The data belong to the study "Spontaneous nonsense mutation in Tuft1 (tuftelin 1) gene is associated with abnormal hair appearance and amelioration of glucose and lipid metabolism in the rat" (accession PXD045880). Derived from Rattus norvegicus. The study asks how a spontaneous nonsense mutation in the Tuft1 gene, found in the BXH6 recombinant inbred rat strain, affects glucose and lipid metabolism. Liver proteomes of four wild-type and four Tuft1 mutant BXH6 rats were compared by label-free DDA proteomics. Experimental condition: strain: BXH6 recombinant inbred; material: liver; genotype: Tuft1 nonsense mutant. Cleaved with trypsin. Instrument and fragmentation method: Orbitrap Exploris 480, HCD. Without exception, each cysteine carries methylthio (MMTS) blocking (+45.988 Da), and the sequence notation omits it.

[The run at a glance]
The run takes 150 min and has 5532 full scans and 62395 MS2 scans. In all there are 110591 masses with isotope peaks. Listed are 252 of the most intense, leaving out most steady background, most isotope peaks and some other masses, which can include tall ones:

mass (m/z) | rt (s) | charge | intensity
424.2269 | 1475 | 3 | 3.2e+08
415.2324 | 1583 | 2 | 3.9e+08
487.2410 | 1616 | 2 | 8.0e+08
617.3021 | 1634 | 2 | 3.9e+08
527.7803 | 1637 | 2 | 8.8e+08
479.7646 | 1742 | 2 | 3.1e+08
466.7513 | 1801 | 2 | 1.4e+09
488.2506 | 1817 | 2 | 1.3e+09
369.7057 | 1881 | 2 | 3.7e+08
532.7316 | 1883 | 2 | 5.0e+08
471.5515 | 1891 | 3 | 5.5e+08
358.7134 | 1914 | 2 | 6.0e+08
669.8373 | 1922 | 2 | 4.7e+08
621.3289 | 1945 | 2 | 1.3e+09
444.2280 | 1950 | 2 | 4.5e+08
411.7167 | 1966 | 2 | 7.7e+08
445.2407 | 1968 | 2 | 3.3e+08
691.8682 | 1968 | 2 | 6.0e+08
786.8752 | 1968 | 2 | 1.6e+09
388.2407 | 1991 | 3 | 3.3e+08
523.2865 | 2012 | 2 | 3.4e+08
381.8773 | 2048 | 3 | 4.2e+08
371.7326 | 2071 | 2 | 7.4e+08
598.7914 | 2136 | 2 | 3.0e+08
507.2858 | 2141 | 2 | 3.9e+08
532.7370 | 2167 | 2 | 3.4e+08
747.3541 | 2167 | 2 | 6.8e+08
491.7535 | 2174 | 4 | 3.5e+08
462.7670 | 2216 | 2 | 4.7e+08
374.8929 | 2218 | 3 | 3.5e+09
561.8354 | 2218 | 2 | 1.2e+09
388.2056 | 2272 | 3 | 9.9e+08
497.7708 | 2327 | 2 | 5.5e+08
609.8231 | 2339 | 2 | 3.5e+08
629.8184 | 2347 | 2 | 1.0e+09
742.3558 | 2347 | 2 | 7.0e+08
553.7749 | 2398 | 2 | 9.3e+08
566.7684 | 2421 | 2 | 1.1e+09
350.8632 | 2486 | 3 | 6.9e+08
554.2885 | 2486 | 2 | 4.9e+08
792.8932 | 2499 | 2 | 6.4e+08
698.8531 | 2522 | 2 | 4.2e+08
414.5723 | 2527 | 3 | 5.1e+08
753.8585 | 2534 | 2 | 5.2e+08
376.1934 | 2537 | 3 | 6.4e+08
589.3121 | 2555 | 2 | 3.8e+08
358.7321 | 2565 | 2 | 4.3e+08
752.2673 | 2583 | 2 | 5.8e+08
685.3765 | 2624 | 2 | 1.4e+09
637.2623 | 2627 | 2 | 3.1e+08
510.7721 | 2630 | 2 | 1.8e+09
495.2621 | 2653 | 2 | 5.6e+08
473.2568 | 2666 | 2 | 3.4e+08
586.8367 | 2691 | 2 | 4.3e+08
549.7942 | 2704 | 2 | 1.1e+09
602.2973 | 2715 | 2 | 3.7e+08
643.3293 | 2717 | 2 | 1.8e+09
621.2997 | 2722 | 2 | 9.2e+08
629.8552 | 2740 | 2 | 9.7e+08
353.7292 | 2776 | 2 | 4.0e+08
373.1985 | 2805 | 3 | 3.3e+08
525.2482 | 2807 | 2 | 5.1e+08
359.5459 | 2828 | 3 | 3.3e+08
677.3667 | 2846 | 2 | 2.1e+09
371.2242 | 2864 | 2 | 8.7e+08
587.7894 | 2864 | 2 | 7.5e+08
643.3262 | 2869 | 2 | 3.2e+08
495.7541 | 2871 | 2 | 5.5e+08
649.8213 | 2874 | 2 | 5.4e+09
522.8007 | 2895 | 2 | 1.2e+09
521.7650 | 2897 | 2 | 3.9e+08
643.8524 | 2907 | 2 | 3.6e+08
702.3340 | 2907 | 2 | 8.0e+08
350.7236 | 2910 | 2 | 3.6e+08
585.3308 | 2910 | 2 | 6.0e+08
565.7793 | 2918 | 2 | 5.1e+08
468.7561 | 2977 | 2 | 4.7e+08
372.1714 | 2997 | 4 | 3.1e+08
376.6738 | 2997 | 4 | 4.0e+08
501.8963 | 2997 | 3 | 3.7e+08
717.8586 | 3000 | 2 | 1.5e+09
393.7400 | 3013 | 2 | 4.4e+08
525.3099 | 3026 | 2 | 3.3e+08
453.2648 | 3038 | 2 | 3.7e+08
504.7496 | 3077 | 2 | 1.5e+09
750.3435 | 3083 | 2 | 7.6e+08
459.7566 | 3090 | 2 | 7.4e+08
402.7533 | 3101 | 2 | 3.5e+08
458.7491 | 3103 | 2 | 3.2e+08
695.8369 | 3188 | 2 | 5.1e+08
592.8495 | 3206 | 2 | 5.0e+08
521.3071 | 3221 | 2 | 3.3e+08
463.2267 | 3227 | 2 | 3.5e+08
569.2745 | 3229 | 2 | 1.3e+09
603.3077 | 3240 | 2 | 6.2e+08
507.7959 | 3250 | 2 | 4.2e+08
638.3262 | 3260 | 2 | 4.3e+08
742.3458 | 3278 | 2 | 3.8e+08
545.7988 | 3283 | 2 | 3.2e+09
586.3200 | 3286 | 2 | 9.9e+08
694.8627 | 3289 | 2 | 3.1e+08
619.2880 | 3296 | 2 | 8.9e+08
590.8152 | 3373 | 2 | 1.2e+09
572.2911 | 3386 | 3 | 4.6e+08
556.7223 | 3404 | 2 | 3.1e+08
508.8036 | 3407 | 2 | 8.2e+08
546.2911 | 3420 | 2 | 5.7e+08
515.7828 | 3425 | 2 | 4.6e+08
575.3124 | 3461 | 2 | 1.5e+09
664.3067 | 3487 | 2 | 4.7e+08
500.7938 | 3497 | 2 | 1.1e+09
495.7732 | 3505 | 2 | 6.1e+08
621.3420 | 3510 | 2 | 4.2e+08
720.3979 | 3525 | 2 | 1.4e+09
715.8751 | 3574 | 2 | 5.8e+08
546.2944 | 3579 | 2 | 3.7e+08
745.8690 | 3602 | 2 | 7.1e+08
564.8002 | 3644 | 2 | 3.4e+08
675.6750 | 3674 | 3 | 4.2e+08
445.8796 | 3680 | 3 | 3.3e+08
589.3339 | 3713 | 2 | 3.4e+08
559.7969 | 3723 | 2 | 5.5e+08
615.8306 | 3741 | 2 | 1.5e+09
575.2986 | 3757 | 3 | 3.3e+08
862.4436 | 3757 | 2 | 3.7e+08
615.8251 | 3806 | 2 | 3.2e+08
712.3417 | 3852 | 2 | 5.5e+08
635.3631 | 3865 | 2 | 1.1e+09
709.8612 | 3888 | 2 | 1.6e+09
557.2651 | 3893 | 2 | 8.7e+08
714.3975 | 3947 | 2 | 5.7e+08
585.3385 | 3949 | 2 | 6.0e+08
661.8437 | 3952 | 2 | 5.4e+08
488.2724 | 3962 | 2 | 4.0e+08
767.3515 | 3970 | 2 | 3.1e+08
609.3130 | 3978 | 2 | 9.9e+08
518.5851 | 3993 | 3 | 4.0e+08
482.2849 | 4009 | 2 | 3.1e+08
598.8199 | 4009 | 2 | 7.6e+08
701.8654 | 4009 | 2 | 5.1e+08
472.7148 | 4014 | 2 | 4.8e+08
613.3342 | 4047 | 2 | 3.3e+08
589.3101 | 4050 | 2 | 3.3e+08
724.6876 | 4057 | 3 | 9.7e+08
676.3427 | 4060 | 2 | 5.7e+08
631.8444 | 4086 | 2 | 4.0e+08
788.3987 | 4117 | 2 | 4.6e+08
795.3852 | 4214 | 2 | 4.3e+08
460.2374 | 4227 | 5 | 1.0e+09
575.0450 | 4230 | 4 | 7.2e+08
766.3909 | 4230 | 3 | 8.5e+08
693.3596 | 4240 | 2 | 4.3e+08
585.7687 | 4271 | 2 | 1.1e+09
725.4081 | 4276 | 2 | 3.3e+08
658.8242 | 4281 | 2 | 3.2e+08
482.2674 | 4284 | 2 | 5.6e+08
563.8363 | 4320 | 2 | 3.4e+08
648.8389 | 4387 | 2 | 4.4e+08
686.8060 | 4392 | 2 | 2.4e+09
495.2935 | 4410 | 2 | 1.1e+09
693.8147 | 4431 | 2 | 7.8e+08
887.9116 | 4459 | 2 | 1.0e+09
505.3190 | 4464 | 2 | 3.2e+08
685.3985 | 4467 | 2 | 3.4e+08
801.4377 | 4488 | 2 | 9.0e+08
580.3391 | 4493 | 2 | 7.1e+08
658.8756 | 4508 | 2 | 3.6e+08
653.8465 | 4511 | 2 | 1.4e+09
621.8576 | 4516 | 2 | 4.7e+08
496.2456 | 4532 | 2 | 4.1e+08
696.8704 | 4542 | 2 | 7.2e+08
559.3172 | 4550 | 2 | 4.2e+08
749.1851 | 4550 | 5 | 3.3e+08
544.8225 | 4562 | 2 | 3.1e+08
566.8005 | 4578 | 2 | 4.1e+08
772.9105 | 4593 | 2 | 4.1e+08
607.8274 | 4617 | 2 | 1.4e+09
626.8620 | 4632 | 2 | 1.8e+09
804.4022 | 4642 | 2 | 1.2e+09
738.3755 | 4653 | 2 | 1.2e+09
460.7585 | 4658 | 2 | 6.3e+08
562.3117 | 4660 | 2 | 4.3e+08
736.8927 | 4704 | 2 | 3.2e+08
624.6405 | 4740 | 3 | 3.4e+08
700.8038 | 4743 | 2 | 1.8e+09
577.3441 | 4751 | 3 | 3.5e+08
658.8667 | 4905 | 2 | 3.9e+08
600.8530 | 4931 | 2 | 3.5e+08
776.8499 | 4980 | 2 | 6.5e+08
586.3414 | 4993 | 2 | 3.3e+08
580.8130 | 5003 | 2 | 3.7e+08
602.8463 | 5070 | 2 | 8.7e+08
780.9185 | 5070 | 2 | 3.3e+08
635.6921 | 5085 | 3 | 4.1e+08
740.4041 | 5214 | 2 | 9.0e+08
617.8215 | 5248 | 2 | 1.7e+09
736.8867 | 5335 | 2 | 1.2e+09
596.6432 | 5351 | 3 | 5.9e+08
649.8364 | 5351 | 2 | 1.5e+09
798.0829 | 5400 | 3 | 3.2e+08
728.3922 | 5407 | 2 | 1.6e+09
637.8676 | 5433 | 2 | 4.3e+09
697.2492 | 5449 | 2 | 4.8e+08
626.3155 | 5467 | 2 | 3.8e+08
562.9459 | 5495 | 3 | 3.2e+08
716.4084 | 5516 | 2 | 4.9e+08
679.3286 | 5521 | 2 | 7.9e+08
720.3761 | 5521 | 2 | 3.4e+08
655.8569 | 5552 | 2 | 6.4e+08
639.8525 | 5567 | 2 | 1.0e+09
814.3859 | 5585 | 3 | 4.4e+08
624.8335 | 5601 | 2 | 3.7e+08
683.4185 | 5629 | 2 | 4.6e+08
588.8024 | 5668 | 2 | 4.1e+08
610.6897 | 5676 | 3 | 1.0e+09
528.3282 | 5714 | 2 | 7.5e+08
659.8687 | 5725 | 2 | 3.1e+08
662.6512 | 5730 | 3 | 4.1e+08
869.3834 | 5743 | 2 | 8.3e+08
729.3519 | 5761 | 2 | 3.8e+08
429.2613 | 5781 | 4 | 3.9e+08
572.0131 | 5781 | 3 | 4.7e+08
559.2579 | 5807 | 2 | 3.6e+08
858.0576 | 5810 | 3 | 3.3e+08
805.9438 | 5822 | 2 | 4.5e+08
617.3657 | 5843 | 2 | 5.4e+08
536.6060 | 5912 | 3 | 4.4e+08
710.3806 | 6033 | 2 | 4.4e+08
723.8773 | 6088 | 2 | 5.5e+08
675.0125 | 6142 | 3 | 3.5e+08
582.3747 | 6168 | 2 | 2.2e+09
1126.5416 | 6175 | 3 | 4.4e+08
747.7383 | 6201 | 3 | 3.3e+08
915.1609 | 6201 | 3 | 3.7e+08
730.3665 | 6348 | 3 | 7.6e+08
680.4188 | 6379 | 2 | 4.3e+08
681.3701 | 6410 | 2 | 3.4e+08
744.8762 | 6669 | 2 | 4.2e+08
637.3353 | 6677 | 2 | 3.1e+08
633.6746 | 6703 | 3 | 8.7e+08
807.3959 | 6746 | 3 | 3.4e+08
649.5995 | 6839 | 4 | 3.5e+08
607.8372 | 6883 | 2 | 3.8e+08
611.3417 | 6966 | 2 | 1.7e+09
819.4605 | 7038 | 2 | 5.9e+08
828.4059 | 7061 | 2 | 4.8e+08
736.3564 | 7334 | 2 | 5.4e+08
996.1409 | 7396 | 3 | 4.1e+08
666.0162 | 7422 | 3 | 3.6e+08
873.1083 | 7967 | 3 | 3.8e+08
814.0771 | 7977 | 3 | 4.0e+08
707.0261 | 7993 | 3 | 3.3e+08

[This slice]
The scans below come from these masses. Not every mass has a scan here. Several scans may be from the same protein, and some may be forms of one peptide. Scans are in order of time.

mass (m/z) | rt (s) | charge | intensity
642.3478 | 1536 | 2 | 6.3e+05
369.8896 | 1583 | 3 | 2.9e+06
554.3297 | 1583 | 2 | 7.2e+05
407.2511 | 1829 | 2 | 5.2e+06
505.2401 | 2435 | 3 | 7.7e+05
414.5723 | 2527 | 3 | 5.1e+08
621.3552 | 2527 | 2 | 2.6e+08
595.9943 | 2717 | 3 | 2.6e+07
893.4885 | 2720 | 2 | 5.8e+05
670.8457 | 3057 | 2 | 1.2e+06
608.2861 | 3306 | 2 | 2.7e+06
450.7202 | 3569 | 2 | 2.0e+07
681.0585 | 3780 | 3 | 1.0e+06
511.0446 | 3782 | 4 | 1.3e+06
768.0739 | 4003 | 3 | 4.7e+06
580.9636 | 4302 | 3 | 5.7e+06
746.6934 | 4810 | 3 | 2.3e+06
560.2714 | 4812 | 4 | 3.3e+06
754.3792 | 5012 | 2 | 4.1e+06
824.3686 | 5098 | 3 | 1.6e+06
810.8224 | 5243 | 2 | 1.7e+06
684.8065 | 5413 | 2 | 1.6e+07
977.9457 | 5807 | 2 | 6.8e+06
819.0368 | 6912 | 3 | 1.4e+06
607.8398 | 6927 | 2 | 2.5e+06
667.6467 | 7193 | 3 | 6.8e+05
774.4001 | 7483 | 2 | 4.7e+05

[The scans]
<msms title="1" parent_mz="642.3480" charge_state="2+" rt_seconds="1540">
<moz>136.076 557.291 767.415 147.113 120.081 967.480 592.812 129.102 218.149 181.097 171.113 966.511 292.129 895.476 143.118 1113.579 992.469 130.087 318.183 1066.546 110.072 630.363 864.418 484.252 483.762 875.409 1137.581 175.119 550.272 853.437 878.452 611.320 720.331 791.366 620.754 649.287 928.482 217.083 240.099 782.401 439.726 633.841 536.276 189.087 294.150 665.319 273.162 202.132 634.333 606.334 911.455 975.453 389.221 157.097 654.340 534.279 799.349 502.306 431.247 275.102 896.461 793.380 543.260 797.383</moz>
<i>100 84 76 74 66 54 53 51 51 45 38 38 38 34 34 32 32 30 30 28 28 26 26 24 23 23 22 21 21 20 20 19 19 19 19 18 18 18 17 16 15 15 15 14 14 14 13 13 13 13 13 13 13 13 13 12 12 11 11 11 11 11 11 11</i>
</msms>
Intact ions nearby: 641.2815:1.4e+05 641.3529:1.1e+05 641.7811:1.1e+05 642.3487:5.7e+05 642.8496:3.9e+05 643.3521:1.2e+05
ID: VAFAQHQANVAK
Reliability: 99%
Peaks accounted for:
557.291	y10 2+
767.415	y7
147.113	y1
120.081	F immonium
967.480	b9
592.812	y11 2+
129.102	y1-H2O
218.149	y2
171.113	b2
966.511	y9
895.476	y8
143.118	a2
1113.579	y10
130.087	y1-NH3
318.183	b3
1066.546	b10
110.072	H immonium
630.363	y6
483.762	y9 2+
1137.581	b11
853.437	b8
878.452	y8-NH3
782.401	b7
439.726	y8-NH3 2+
633.841	parent-NH3 2+
389.221	b4
654.340	b6
502.306	y5

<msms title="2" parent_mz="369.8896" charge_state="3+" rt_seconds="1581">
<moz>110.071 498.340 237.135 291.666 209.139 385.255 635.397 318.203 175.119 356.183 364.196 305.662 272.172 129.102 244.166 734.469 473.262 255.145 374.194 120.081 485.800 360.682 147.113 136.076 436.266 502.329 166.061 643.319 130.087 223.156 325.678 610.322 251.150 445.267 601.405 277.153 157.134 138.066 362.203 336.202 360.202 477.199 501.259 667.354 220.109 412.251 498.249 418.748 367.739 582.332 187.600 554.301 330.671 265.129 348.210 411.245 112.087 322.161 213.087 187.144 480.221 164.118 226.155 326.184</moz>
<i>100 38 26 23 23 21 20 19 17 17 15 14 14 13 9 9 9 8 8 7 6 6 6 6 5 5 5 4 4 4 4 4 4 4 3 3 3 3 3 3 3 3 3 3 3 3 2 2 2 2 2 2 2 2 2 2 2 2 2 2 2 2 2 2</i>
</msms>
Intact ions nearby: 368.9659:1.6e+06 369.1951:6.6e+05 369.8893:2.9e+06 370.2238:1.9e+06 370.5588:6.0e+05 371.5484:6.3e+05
ID: HVHVHILPR
Reliability: 99%
Peaks accounted for:
110.071	H immonium
498.340	y4
237.135	b2
209.139	a2
385.255	y3
635.397	y5
318.203	y5 2+
175.119	y1
356.183	b3-H2O
305.662	b5 2+
272.172	y2
734.469	y6
473.262	b4
255.145	y2-NH3
374.194	b3
485.800	y8 2+
436.266	y7 2+
223.156	internal-HI-CO
610.322	b5
251.150	internal-HI
445.267	a4
362.203	b6 2+
336.202	internal-VHV
418.748	b7 2+
367.739	y6 2+
187.600	b3 2+
112.087	R-NH3 immonium

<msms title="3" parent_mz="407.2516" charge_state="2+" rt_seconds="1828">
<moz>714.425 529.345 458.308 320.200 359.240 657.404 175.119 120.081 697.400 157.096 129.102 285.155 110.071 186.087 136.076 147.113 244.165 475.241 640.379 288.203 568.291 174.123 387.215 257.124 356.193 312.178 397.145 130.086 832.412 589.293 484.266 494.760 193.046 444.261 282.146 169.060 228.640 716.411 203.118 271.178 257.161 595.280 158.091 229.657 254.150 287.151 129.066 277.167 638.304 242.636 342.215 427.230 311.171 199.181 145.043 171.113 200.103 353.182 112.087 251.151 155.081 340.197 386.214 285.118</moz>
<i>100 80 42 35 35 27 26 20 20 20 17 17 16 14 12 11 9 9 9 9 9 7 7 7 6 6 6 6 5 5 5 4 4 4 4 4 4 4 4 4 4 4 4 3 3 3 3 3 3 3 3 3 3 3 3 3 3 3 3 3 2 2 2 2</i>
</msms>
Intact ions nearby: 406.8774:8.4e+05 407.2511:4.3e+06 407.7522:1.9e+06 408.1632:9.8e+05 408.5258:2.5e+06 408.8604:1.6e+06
ID: VGQAVALR
Reliability: 99%
Peaks accounted for:
714.425	y7
529.345	y5
458.308	y4
359.240	y3
657.404	y6
175.119	y1
697.400	y7-NH3
157.096	b2
129.102	a2
285.155	b3
186.087	internal-GQ
640.379	y6-NH3
288.203	y2
257.124	internal-GQA
356.193	b4
271.178	y2-NH3
257.161	a3
158.091	y1-NH3
229.657	y4 2+
342.215	y3-NH3
171.113	internal-AV
200.103	internal-QA
112.087	R-NH3 immonium

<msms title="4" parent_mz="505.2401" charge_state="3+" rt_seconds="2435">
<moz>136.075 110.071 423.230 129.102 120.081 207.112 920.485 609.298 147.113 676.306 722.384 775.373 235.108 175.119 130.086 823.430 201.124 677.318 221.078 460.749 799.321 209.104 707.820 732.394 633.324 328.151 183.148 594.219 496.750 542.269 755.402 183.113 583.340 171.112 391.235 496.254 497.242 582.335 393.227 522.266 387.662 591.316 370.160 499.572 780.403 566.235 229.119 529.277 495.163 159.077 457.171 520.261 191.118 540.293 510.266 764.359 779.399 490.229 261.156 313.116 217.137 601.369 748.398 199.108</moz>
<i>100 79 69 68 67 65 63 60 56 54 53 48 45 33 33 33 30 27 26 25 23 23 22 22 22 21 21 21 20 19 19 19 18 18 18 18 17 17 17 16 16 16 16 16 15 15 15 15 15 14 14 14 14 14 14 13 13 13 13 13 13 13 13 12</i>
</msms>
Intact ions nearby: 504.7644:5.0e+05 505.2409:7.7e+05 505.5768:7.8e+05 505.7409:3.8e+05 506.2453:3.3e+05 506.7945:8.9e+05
ID: VCHAHPTLSEAFR
Reliability: 99%
Peaks accounted for:
110.071	H immonium
120.081	F immonium
920.485	y8
609.298	y5
722.384	y6
175.119	y1
823.430	y7
221.078	a2
460.749	y8 2+
707.820	y12 2+
633.324	y11 2+
594.219	b5
393.227	y3
522.266	y4
387.662	b7-H2O 2+
499.572	parent-NH3 3+
566.235	a5
529.277	y9 2+
495.163	internal-CHAH
457.171	b4
520.261	y9-H2O 2+

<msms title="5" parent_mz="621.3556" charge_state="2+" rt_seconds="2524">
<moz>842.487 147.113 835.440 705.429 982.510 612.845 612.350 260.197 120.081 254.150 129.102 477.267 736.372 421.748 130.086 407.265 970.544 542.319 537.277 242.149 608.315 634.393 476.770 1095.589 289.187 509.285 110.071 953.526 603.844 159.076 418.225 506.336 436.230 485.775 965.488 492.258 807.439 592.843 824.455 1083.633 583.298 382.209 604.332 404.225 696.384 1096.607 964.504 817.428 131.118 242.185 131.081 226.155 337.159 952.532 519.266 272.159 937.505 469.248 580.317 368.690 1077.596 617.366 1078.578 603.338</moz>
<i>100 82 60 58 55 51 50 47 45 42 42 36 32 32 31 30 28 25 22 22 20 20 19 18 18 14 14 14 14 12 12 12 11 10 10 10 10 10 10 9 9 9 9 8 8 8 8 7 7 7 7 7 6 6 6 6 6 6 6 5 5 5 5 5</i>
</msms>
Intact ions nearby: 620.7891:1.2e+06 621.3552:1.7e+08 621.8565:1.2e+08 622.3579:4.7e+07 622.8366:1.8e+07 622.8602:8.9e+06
ID: GTLQHAQVFLK
Reliability: 99%
Peaks accounted for:
842.487	y7
147.113	y1
835.440	b8
705.429	y6
982.510	b9
612.845	parent-NH3 2+
612.350	parent-H2O 2+
260.197	y2
120.081	F immonium
254.150	b3-H2O
129.102	y1-H2O
477.267	y8-NH3 2+
736.372	b7
421.748	y7 2+
130.086	y1-NH3
407.265	y3
970.544	y8
542.319	y9 2+
537.277	b5
242.149	internal-LQ
608.315	b6
634.393	y5
1095.589	b10
509.285	a5
110.071	H immonium
953.526	y8-NH3
159.076	b2
418.225	b8 2+
506.336	y4
436.230	internal-HAQV
485.775	y8 2+
965.488	b9-NH3
592.843	y10 2+
1083.633	y9
382.209	b4-H2O
964.504	b9-H2O
817.428	b8-H2O
242.185	y2-H2O
131.081	a2
337.159	internal-QHA
519.266	b5-H2O
272.159	b3
580.317	a6
368.690	b7 2+
617.366	y5-NH3

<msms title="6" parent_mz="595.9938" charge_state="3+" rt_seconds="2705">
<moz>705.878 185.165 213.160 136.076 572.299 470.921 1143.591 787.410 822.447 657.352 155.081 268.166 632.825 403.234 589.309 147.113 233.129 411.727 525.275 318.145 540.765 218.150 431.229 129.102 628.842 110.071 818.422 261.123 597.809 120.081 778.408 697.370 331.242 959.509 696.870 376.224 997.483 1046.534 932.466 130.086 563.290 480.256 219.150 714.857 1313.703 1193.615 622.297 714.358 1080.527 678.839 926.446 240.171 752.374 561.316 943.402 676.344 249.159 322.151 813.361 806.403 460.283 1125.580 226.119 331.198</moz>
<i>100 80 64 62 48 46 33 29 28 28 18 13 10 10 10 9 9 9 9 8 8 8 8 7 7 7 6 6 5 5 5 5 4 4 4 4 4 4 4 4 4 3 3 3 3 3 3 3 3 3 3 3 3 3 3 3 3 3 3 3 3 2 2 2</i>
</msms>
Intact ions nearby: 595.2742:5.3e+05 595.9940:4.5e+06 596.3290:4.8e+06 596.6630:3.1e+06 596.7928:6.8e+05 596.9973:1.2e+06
ID: VIYPGLPSHPQHELAK
Reliability: 99%
Peaks accounted for:
705.878	y13 2+
185.165	a2
213.160	b2
136.076	Y immonium
572.299	y10 2+
470.921	y13 3+
1143.591	y10
787.410	y14 2+
822.447	y7
657.352	y12 2+
155.081	internal-PG
268.166	internal-PGL
589.309	internal-PGLPSH
147.113	y1
233.129	internal-YP-CO
411.727	y7 2+
525.275	y14 3+
318.145	internal-YPG
218.150	y2
431.229	internal-IYPG
129.102	y1-H2O
628.842	y11 2+
110.071	H immonium
261.123	internal-YP
778.408	y14-H2O 2+
697.370	y13-NH3 2+
959.509	y8
696.870	y13-H2O 2+
376.224	b3
1046.534	y9
130.086	y1-NH3
563.290	y10-H2O 2+
480.256	y8 2+
1313.703	y12
676.344	internal-PQHELA
322.151	internal-PSH
1125.580	y10-H2O
226.119	internal-PQ

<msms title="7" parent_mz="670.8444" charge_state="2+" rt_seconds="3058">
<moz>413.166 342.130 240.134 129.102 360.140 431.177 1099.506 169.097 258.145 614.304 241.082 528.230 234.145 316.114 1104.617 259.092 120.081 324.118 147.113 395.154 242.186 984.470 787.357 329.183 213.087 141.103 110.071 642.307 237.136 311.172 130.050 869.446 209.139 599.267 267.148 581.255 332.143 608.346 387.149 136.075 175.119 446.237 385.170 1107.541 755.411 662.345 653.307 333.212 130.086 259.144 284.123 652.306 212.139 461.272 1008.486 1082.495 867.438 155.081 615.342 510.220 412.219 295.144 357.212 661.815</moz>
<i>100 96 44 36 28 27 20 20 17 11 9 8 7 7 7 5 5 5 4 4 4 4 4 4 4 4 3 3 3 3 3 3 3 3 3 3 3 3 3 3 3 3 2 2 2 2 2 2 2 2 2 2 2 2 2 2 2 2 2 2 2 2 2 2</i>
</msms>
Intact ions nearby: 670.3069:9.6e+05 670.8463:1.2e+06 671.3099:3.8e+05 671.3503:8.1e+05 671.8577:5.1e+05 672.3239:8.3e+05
ID: LKDDNFFQVSK
Reliability: 90%
Peaks accounted for:
129.102	y1-H2O
1099.506	y9
614.304	y10 2+
234.145	y2
120.081	F immonium
147.113	y1
242.186	b2
984.470	y8
869.446	y7
608.346	y5
1107.541	b9
755.411	y6
333.212	y3
130.086	y1-NH3
461.272	y4
1008.486	b8
1082.495	y9-NH3
357.212	b3

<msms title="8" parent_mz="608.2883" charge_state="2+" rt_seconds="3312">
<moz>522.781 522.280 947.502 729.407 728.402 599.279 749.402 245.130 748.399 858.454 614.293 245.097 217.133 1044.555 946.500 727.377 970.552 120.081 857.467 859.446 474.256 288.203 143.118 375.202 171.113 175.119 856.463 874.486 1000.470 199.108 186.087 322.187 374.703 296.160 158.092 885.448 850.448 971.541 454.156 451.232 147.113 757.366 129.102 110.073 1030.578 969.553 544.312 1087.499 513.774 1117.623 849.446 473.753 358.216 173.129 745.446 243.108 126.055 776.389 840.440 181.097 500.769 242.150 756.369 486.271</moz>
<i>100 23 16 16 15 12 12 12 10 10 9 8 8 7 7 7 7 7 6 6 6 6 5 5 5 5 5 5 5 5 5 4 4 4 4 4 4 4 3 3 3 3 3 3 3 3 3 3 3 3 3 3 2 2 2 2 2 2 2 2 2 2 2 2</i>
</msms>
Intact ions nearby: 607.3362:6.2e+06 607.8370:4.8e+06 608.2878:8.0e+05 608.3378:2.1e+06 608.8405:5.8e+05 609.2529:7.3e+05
ID: QSDGTLYEFR
Reliability: 90%
Peaks accounted for:
599.279	parent-H2O 2+
614.293	y4
727.377	y5
120.081	F immonium
175.119	y1
1000.470	y8
322.187	y2
158.092	y1-NH3
885.448	y7
451.232	y3
1087.499	y9

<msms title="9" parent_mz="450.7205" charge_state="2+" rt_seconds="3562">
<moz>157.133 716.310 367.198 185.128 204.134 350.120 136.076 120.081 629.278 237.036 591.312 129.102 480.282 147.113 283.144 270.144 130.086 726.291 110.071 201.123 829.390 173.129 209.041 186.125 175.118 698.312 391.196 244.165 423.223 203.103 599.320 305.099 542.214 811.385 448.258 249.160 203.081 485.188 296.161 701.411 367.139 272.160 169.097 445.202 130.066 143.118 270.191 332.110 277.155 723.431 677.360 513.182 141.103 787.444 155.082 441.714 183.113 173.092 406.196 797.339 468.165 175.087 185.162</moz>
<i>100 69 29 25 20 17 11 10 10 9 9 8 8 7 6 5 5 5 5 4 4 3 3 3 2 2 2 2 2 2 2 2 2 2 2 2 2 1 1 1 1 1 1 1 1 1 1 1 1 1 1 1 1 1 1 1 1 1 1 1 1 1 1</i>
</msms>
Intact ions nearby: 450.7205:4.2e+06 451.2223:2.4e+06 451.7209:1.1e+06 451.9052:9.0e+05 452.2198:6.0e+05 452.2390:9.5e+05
ID: ALSCLYGK
Reliability: 99%
Peaks accounted for:
157.133	a2
716.310	y6
367.198	y3
185.128	b2
204.134	y2
350.120	internal-LSC
136.076	Y immonium
629.278	y5
237.036	internal-SC
129.102	y1-H2O
480.282	y4
147.113	y1
130.086	y1-NH3
201.123	internal-LS
829.390	y7
173.129	internal-LS-CO
209.041	internal-SC-CO
186.125	y2-H2O
244.165	a3
811.385	y7-H2O
249.160	internal-LY-CO
272.160	b3
332.110	internal-LSC-H2O
277.155	internal-LY
513.182	internal-SCLY
441.714	parent-H2O 2+
183.113	internal-LS-H2O
406.196	y7-H2O 2+

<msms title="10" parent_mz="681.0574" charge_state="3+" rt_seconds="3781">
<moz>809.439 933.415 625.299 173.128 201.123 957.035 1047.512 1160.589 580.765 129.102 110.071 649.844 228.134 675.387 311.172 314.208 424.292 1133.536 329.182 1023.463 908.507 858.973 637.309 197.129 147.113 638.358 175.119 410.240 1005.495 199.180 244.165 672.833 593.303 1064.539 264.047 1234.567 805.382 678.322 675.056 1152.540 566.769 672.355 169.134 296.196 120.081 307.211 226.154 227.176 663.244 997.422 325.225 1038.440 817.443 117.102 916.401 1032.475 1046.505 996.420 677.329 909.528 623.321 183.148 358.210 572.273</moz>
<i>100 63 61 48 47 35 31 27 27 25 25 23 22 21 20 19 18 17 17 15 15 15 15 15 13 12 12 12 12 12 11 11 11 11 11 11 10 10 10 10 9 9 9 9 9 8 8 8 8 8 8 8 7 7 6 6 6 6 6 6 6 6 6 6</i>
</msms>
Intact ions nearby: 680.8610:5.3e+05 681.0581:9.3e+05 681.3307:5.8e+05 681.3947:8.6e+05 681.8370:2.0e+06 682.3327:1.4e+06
ID: KPVVPGHVLVCPLRPVER
Reliability: 90%
Peaks accounted for:
809.439	y14 2+
957.035	y17 2+
110.071	H immonium
675.387	parent-NH3 3+
424.292	b4
908.507	y16 2+
858.973	y15 2+
638.358	y17 3+
175.119	y1
675.056	parent-H2O 3+
296.196	internal-PVV
307.211	b3-H2O
226.154	b2
325.225	b3

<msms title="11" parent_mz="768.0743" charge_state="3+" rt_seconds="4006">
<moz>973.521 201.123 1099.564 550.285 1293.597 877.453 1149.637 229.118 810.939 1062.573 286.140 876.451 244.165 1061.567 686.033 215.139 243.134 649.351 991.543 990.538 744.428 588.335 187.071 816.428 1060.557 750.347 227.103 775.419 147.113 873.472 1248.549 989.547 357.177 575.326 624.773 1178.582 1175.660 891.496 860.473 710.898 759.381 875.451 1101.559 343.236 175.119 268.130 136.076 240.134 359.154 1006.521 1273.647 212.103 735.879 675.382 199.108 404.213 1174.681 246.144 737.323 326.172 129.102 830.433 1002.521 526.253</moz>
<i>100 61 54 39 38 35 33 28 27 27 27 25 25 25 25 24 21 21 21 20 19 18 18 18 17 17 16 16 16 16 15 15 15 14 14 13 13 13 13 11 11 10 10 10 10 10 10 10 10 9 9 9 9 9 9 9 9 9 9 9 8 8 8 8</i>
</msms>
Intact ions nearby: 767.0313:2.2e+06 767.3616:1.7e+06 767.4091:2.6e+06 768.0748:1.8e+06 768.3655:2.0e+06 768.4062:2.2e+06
ID: DIQPEVAEATVPGRPGAELQPK
Reliability: 90%
Peaks accounted for:
973.521	y19 2+
201.123	a2
1149.637	y11
229.118	b2
810.939	y16 2+
244.165	y2
649.351	y19 3+
775.419	y15 2+
147.113	y1
357.177	b3
575.326	y11 2+
860.473	y17 2+
710.898	y14 2+
675.382	y13 2+
326.172	internal-PEV
129.102	y1-H2O
526.253	internal-PEVAE

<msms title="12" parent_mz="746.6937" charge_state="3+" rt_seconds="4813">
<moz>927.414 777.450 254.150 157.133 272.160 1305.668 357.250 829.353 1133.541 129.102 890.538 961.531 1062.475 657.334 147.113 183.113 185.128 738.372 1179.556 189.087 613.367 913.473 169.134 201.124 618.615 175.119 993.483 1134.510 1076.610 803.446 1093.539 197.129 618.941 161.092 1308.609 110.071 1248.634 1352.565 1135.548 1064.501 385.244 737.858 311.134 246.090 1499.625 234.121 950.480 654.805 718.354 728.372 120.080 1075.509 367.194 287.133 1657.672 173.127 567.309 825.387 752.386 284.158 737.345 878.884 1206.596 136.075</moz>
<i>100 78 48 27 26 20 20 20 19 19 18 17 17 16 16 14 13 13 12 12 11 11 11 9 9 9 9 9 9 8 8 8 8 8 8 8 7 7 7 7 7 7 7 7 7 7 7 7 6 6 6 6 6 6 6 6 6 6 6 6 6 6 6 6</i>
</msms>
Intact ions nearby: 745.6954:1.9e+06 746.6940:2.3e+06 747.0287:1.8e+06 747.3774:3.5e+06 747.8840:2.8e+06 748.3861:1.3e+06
ID: LSAIPVSAFCDSESKPHFEK
Reliability: 90%
Peaks accounted for:
927.414	y16 2+
254.150	b3-H2O
272.160	b3
357.250	a4
829.353	y14 2+
129.102	y1-H2O
657.334	y5
147.113	y1
183.113	b2-H2O
201.124	b2
110.071	H immonium
1352.565	y11
385.244	b4
1499.625	y12
120.080	F immonium
173.127	a2
284.158	internal-PVS
878.884	y15 2+
Looks chimeric with: STGDGDALPLSLGYK (2+, m/z 747.38): b2 189.087, y3 367.194, y5 567.309, y7 777.450, y8 890.538, y13 1305.668

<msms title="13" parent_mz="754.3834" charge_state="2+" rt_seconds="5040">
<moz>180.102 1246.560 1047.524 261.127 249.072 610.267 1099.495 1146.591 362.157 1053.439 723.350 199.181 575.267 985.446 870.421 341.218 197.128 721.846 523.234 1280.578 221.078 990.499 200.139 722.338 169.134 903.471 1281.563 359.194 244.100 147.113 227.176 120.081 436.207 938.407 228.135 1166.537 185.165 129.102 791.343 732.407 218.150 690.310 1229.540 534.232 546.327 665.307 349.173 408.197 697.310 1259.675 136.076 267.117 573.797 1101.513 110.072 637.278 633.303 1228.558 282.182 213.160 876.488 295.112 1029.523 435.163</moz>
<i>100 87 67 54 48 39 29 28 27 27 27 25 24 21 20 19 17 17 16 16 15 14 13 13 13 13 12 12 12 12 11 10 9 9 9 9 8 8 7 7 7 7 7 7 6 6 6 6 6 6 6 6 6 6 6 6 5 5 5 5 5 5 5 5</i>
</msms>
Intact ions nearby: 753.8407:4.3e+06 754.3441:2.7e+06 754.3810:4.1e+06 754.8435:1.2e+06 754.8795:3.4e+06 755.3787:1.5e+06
ID: VCIVGSGNWGSAIAK
Reliability: 90%
Peaks accounted for:
1047.524	y11
249.072	b2
1146.591	y12
362.157	b3
221.078	a2
990.499	y10
200.139	y2-H2O
903.471	y9
147.113	y1
129.102	y1-H2O
732.407	y7
218.150	y2
546.327	y6
1259.675	y13
573.797	y12 2+
1029.523	y11-H2O

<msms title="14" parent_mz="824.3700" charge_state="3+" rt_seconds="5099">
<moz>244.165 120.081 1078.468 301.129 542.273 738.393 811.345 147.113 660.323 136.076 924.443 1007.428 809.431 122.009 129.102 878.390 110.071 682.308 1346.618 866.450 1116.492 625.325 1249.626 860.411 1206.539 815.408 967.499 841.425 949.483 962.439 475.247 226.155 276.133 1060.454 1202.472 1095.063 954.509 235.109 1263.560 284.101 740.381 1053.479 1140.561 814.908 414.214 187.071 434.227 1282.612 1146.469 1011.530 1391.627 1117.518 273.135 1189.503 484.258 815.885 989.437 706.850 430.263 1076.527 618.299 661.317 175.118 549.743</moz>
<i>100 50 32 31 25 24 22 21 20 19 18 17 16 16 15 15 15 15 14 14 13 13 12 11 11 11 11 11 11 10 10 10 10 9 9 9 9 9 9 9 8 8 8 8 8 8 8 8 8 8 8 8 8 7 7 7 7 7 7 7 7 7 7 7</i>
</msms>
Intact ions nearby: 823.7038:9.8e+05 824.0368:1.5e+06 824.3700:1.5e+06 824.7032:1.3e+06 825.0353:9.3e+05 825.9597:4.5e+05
ID: VIHNEFTLGEECELETM[Oxidation]TGEK
Reliability: 99%
Peaks accounted for:
120.081	F immonium
811.345	y7
147.113	y1
924.443	y8
129.102	y1-H2O
110.071	H immonium
682.308	y6
841.425	b7
1202.472	y10
954.509	b8
740.381	b6
1053.479	y9
1140.561	b10
434.227	y4
1011.530	b9

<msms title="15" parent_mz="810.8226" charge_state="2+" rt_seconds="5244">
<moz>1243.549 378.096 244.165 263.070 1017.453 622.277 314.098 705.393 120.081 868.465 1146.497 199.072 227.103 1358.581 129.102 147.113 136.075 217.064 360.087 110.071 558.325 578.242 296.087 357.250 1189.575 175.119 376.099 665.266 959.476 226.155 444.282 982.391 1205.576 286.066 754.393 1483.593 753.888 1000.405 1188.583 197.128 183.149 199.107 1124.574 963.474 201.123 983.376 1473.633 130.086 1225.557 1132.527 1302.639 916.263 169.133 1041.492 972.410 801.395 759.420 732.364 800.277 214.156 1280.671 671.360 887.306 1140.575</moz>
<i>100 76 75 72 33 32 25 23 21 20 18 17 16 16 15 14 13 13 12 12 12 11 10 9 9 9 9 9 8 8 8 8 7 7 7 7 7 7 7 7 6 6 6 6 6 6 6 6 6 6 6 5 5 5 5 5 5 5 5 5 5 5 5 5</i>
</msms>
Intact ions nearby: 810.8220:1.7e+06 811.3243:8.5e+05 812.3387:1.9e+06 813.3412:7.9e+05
ID: M[Oxidation]DDPECYFNSLPK
Reliability: 99%
Peaks accounted for:
1243.549	y10
378.096	b3
244.165	y2
263.070	b2
1017.453	y8
622.277	y10 2+
314.098	b3-CH4SO
705.393	y6
120.081	F immonium
868.465	y7
1146.497	y9
199.072	b2-CH4SO
227.103	internal-PE
1358.581	y11
129.102	y1-H2O
147.113	y1
136.075	Y immonium
360.087	b3-H2O
558.325	y5
357.250	y3
376.099	internal-PEC
226.155	y2-H2O
444.282	y4
199.107	internal-PE-CO
201.123	internal-SL
130.086	y1-NH3
800.277	internal-PECYFN

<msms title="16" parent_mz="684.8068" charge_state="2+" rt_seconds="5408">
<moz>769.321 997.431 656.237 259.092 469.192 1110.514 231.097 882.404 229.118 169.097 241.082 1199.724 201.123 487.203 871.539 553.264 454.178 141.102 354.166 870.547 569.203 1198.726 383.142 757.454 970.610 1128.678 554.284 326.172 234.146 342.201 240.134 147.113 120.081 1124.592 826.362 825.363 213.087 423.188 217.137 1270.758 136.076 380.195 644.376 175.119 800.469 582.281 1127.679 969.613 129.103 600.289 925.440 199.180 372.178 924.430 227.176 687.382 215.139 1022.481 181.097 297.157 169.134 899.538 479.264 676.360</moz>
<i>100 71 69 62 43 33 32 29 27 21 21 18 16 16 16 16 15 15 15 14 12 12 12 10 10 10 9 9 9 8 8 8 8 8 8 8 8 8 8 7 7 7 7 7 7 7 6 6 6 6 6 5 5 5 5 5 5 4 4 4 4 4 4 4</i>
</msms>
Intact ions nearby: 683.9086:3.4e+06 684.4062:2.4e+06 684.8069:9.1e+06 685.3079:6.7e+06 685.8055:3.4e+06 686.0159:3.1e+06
ID: EEIDILSDACSK
Reliability: 99%
Peaks accounted for:
769.321	y7
997.431	y9
656.237	y6
259.092	b2
469.192	b4-H2O
1110.514	y10
231.097	a2
882.404	y8
229.118	internal-ID
241.082	b2-H2O
201.123	internal-LS
487.203	b4
454.178	y4
354.166	b3-H2O
569.203	y5
383.142	y3
234.146	y2
342.201	internal-IDI
147.113	y1
582.281	b5-H2O
129.103	y1-H2O
600.289	b5
199.180	internal-IL-CO
372.178	b3
227.176	internal-IL

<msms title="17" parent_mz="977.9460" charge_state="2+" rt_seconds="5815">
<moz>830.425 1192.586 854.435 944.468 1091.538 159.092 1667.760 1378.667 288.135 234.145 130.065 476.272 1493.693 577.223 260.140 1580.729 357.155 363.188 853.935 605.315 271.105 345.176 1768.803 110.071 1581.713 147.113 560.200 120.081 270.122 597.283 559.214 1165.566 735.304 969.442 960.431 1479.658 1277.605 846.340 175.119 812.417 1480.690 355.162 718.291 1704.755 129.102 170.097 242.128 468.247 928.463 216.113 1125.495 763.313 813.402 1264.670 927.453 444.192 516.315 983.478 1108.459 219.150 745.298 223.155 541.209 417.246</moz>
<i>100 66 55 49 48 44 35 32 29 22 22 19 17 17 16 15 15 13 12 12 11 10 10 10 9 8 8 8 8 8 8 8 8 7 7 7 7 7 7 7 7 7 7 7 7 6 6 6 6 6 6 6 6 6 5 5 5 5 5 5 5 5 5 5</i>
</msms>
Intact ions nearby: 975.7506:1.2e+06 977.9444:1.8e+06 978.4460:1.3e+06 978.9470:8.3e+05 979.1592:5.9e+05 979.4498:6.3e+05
ID: WTSSDWTFNPQELESK
Reliability: 99%
Peaks accounted for:
830.425	y7
1192.586	y10
944.468	y8
1091.538	y9
159.092	W immonium
1667.760	y14
1378.667	y11
288.135	b2
234.145	y2
476.272	y4
1493.693	y12
577.223	b5
260.140	a2
1580.729	y13
357.155	b3-H2O
363.188	y3
605.315	y5
345.176	y3-H2O
1768.803	y15
147.113	y1
120.081	F immonium
270.122	b2-H2O
559.214	b5-H2O
846.340	b7-H2O
812.417	y7-H2O
355.162	internal-PQE
129.102	y1-H2O
468.247	internal-PQEL
763.313	b6
813.402	y7-NH3
444.192	b4-H2O
745.298	b6-H2O

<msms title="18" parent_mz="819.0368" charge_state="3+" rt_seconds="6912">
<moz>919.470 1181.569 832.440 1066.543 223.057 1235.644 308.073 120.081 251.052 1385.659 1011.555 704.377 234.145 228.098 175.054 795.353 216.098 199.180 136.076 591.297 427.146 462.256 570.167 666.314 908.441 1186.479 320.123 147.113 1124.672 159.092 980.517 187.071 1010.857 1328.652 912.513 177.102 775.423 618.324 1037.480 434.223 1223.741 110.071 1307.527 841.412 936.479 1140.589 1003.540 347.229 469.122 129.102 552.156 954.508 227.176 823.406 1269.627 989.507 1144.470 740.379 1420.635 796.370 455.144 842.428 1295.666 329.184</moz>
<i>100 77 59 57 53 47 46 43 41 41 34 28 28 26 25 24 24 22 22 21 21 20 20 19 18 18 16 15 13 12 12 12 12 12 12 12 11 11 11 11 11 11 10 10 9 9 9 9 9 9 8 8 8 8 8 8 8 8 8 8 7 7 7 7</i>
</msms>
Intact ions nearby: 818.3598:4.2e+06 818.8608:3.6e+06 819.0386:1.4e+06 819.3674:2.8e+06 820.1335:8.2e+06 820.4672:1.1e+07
Compared with scan 14, the neutral mass is about 16.00 Da lighter. The peaks in common include that scan's b6, b7, b8, y1 and y4. Moved by the same mass: scan 14's y6 to 666.314, y7 to 795.353, y8 to 908.441, y9 to 1037.480, y10 to 1186.479.
ID: VIHNEFTLGEECELETMTGEK
Reliability: 99%
Peaks accounted for:
120.081	F immonium
795.353	y7
666.314	y6
908.441	y8
1186.479	y10
147.113	y1
1037.480	y9
434.223	y4
110.071	H immonium
841.412	b7
936.479	b8-H2O
1140.589	b10
129.102	y1-H2O
954.508	b8
823.406	b7-H2O
1269.627	b11
740.379	b6
Looks chimeric with: TCGFDFSGALEDISK (2+, m/z 818.36): y2 234.145, b2 251.052, b3 308.073, y3 347.229, b4 455.144, y4 462.256, b5 570.167, y5 591.297, y7 775.423, y8 832.440, y9 919.470, y10 1066.543, y11 1181.569, y13 1385.659

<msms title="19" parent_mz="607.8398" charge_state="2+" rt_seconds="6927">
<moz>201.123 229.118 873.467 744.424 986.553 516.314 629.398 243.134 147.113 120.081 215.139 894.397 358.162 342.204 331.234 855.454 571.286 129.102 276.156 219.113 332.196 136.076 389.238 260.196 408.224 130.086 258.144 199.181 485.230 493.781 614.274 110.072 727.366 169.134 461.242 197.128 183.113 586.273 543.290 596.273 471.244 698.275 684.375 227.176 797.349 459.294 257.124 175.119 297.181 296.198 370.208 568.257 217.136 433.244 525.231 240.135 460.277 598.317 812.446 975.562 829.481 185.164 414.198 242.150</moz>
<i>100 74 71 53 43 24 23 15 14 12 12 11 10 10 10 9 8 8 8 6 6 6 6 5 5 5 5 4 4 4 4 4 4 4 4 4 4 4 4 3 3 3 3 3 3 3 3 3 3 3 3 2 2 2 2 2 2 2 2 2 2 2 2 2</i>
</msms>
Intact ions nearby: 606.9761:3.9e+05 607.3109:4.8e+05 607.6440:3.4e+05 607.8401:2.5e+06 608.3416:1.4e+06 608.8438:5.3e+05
ID: DLLEDLGQALK
Reliability: 99%
Peaks accounted for:
201.123	a2
229.118	b2
873.467	y8
744.424	y7
986.553	y9
516.314	y5
629.398	y6
243.134	internal-LE
147.113	y1
215.139	internal-LE-CO
358.162	internal-LED
342.204	b3
331.234	y3
855.454	y8-H2O
129.102	y1-H2O
260.196	y2
130.086	y1-NH3
199.181	internal-LL-CO
493.781	y9 2+
586.273	b5
471.244	b4
227.176	internal-LL
459.294	y4
257.124	internal-GQA
370.208	internal-LGQA
568.257	b5-H2O
414.198	internal-DLGQ

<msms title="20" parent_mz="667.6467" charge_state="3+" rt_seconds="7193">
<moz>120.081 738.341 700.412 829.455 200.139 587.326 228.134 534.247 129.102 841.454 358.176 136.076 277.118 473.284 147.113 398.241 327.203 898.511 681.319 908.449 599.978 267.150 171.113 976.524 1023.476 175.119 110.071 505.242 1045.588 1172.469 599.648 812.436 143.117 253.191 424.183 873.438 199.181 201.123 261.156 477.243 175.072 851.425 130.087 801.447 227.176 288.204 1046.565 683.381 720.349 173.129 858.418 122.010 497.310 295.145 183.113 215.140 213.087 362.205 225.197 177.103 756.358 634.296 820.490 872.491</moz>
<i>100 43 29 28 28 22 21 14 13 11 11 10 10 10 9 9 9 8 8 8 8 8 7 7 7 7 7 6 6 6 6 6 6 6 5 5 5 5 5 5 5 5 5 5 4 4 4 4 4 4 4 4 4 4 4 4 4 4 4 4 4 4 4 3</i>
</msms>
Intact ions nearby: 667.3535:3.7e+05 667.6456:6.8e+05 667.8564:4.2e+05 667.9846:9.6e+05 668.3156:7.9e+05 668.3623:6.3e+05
ID: NIVAVGAGFCDGLGFGDNTK
Reliability: 99%
Peaks accounted for:
120.081	F immonium
738.341	y7
829.455	b9
200.139	a2
228.134	b2
534.247	y5
129.102	y1-H2O
147.113	y1
398.241	b4
327.203	b3
681.319	y6
908.449	y9
171.113	internal-VA
1023.476	y10
1172.469	y11
812.436	b9-NH3
143.117	internal-VA-CO
851.425	y8
130.087	y1-NH3
497.310	b5
362.205	y3

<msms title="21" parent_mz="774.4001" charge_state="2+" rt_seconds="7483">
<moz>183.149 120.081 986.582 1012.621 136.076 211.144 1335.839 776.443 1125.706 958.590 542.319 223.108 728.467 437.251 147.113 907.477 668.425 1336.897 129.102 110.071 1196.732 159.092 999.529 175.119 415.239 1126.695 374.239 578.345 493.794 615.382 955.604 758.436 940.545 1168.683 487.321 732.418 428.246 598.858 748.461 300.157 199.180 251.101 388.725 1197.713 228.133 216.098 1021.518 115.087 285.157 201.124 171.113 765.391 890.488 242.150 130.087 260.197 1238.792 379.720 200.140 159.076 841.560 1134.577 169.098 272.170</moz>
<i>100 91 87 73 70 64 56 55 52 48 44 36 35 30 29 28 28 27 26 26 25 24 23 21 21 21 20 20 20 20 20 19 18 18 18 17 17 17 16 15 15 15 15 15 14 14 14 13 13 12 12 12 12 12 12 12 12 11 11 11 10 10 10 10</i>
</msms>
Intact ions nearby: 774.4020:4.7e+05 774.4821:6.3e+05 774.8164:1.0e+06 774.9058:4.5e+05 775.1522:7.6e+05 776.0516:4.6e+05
ID: QSFWGYFLMLQK
Reliability: 40%
Peaks accounted for:
120.081	F immonium
136.076	Y immonium
147.113	y1
129.102	y1-H2O
159.092	W immonium
999.529	y8
216.098	b2
765.391	parent-H2O 2+
130.087	y1-NH3

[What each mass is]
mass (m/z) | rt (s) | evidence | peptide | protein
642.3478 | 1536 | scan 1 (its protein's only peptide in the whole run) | VAFAQHQANVAK | Clcc1 (rests on one peptide)
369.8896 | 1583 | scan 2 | HVHVHILPR | Fhit
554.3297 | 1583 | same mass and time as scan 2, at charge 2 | HVHVHILPR | Fhit
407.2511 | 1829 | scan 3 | VGQAVALR | Ctbp1
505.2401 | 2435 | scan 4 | VCHAHPTLSEAFR | Dld
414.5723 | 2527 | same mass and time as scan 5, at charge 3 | GTLQHAQVFLK | Cth
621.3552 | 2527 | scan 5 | GTLQHAQVFLK | Cth
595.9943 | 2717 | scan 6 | VIYPGLPSHPQHELAK | Cth
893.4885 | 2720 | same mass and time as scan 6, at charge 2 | VIYPGLPSHPQHELAK | Cth
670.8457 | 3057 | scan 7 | LKDDNFFQVSK | Rfk
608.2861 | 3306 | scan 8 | QSDGTLYEFR | Nipsnap3b
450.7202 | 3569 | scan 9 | ALSCLYGK | Kyat3
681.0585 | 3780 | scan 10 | KPVVPGHVLVCPLRPVER | a variant or close relative of Fhit
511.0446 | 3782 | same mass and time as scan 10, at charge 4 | KPVVPGHVLVCPLRPVER | a variant or close relative of Fhit
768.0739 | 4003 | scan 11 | DIQPEVAEATVPGRPGAELQPK | Letm1
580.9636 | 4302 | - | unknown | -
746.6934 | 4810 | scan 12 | LSAIPVSAFCDSESKPHFEK | Kyat3
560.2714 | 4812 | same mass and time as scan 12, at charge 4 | LSAIPVSAFCDSESKPHFEK | Kyat3
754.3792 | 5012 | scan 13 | VCIVGSGNWGSAIAK | Gpd1
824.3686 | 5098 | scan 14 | VIHNEFTLGEECELETM[Oxidation]TGEK | Fabp1
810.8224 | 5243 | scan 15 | M[Oxidation]DDPECYFNSLPK | Kyat3
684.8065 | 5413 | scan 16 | EEIDILSDACSK | Letm1
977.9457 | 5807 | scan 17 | WTSSDWTFNPQELESK | Kyat3
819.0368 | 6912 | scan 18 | VIHNEFTLGEECELETMTGEK | Fabp1
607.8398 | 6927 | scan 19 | DLLEDLGQALK | Cth
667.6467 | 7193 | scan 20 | NIVAVGAGFCDGLGFGDNTK | Gpd1
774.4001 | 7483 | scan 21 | QSFWGYFLMLQK (only a guess) | Ugt2b34l1, if the peptide is right

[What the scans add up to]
- Scans 2 and 10: 2 peptides of Bis(5'-adenosyl)-triphosphatase (Fhit, Q9JIX3) or of its close relatives.
- Scans 5, 6 and 19: 3 peptides of Cystathionine gamma-lyase (Cth, P18757). These scans cover residues 288-303, 319-329 and 384-394 of its 398 residues.
- Scans 9, 12, 15 and 17: 4 peptides of Kynurenine--oxoglutarate transaminase 3 (Kyat3, Q58FK9). These scans cover residues 109-116, 188-203, 332-344 and 407-426 of its 454 residues.
- Scans 11 and 16: 2 peptides of Mitochondrial proton/calcium exchanger protein (Letm1, Q5XIN6). These scans cover residues 492-513 and 542-553 of its 739 residues.
- Scans 13 and 20: 2 peptides of Glycerol-3-phosphate dehydrogenase [NAD(+)], cytoplasmic (Gpd1, O35077). These scans cover residues 6-20 and 205-224 of its 349 residues.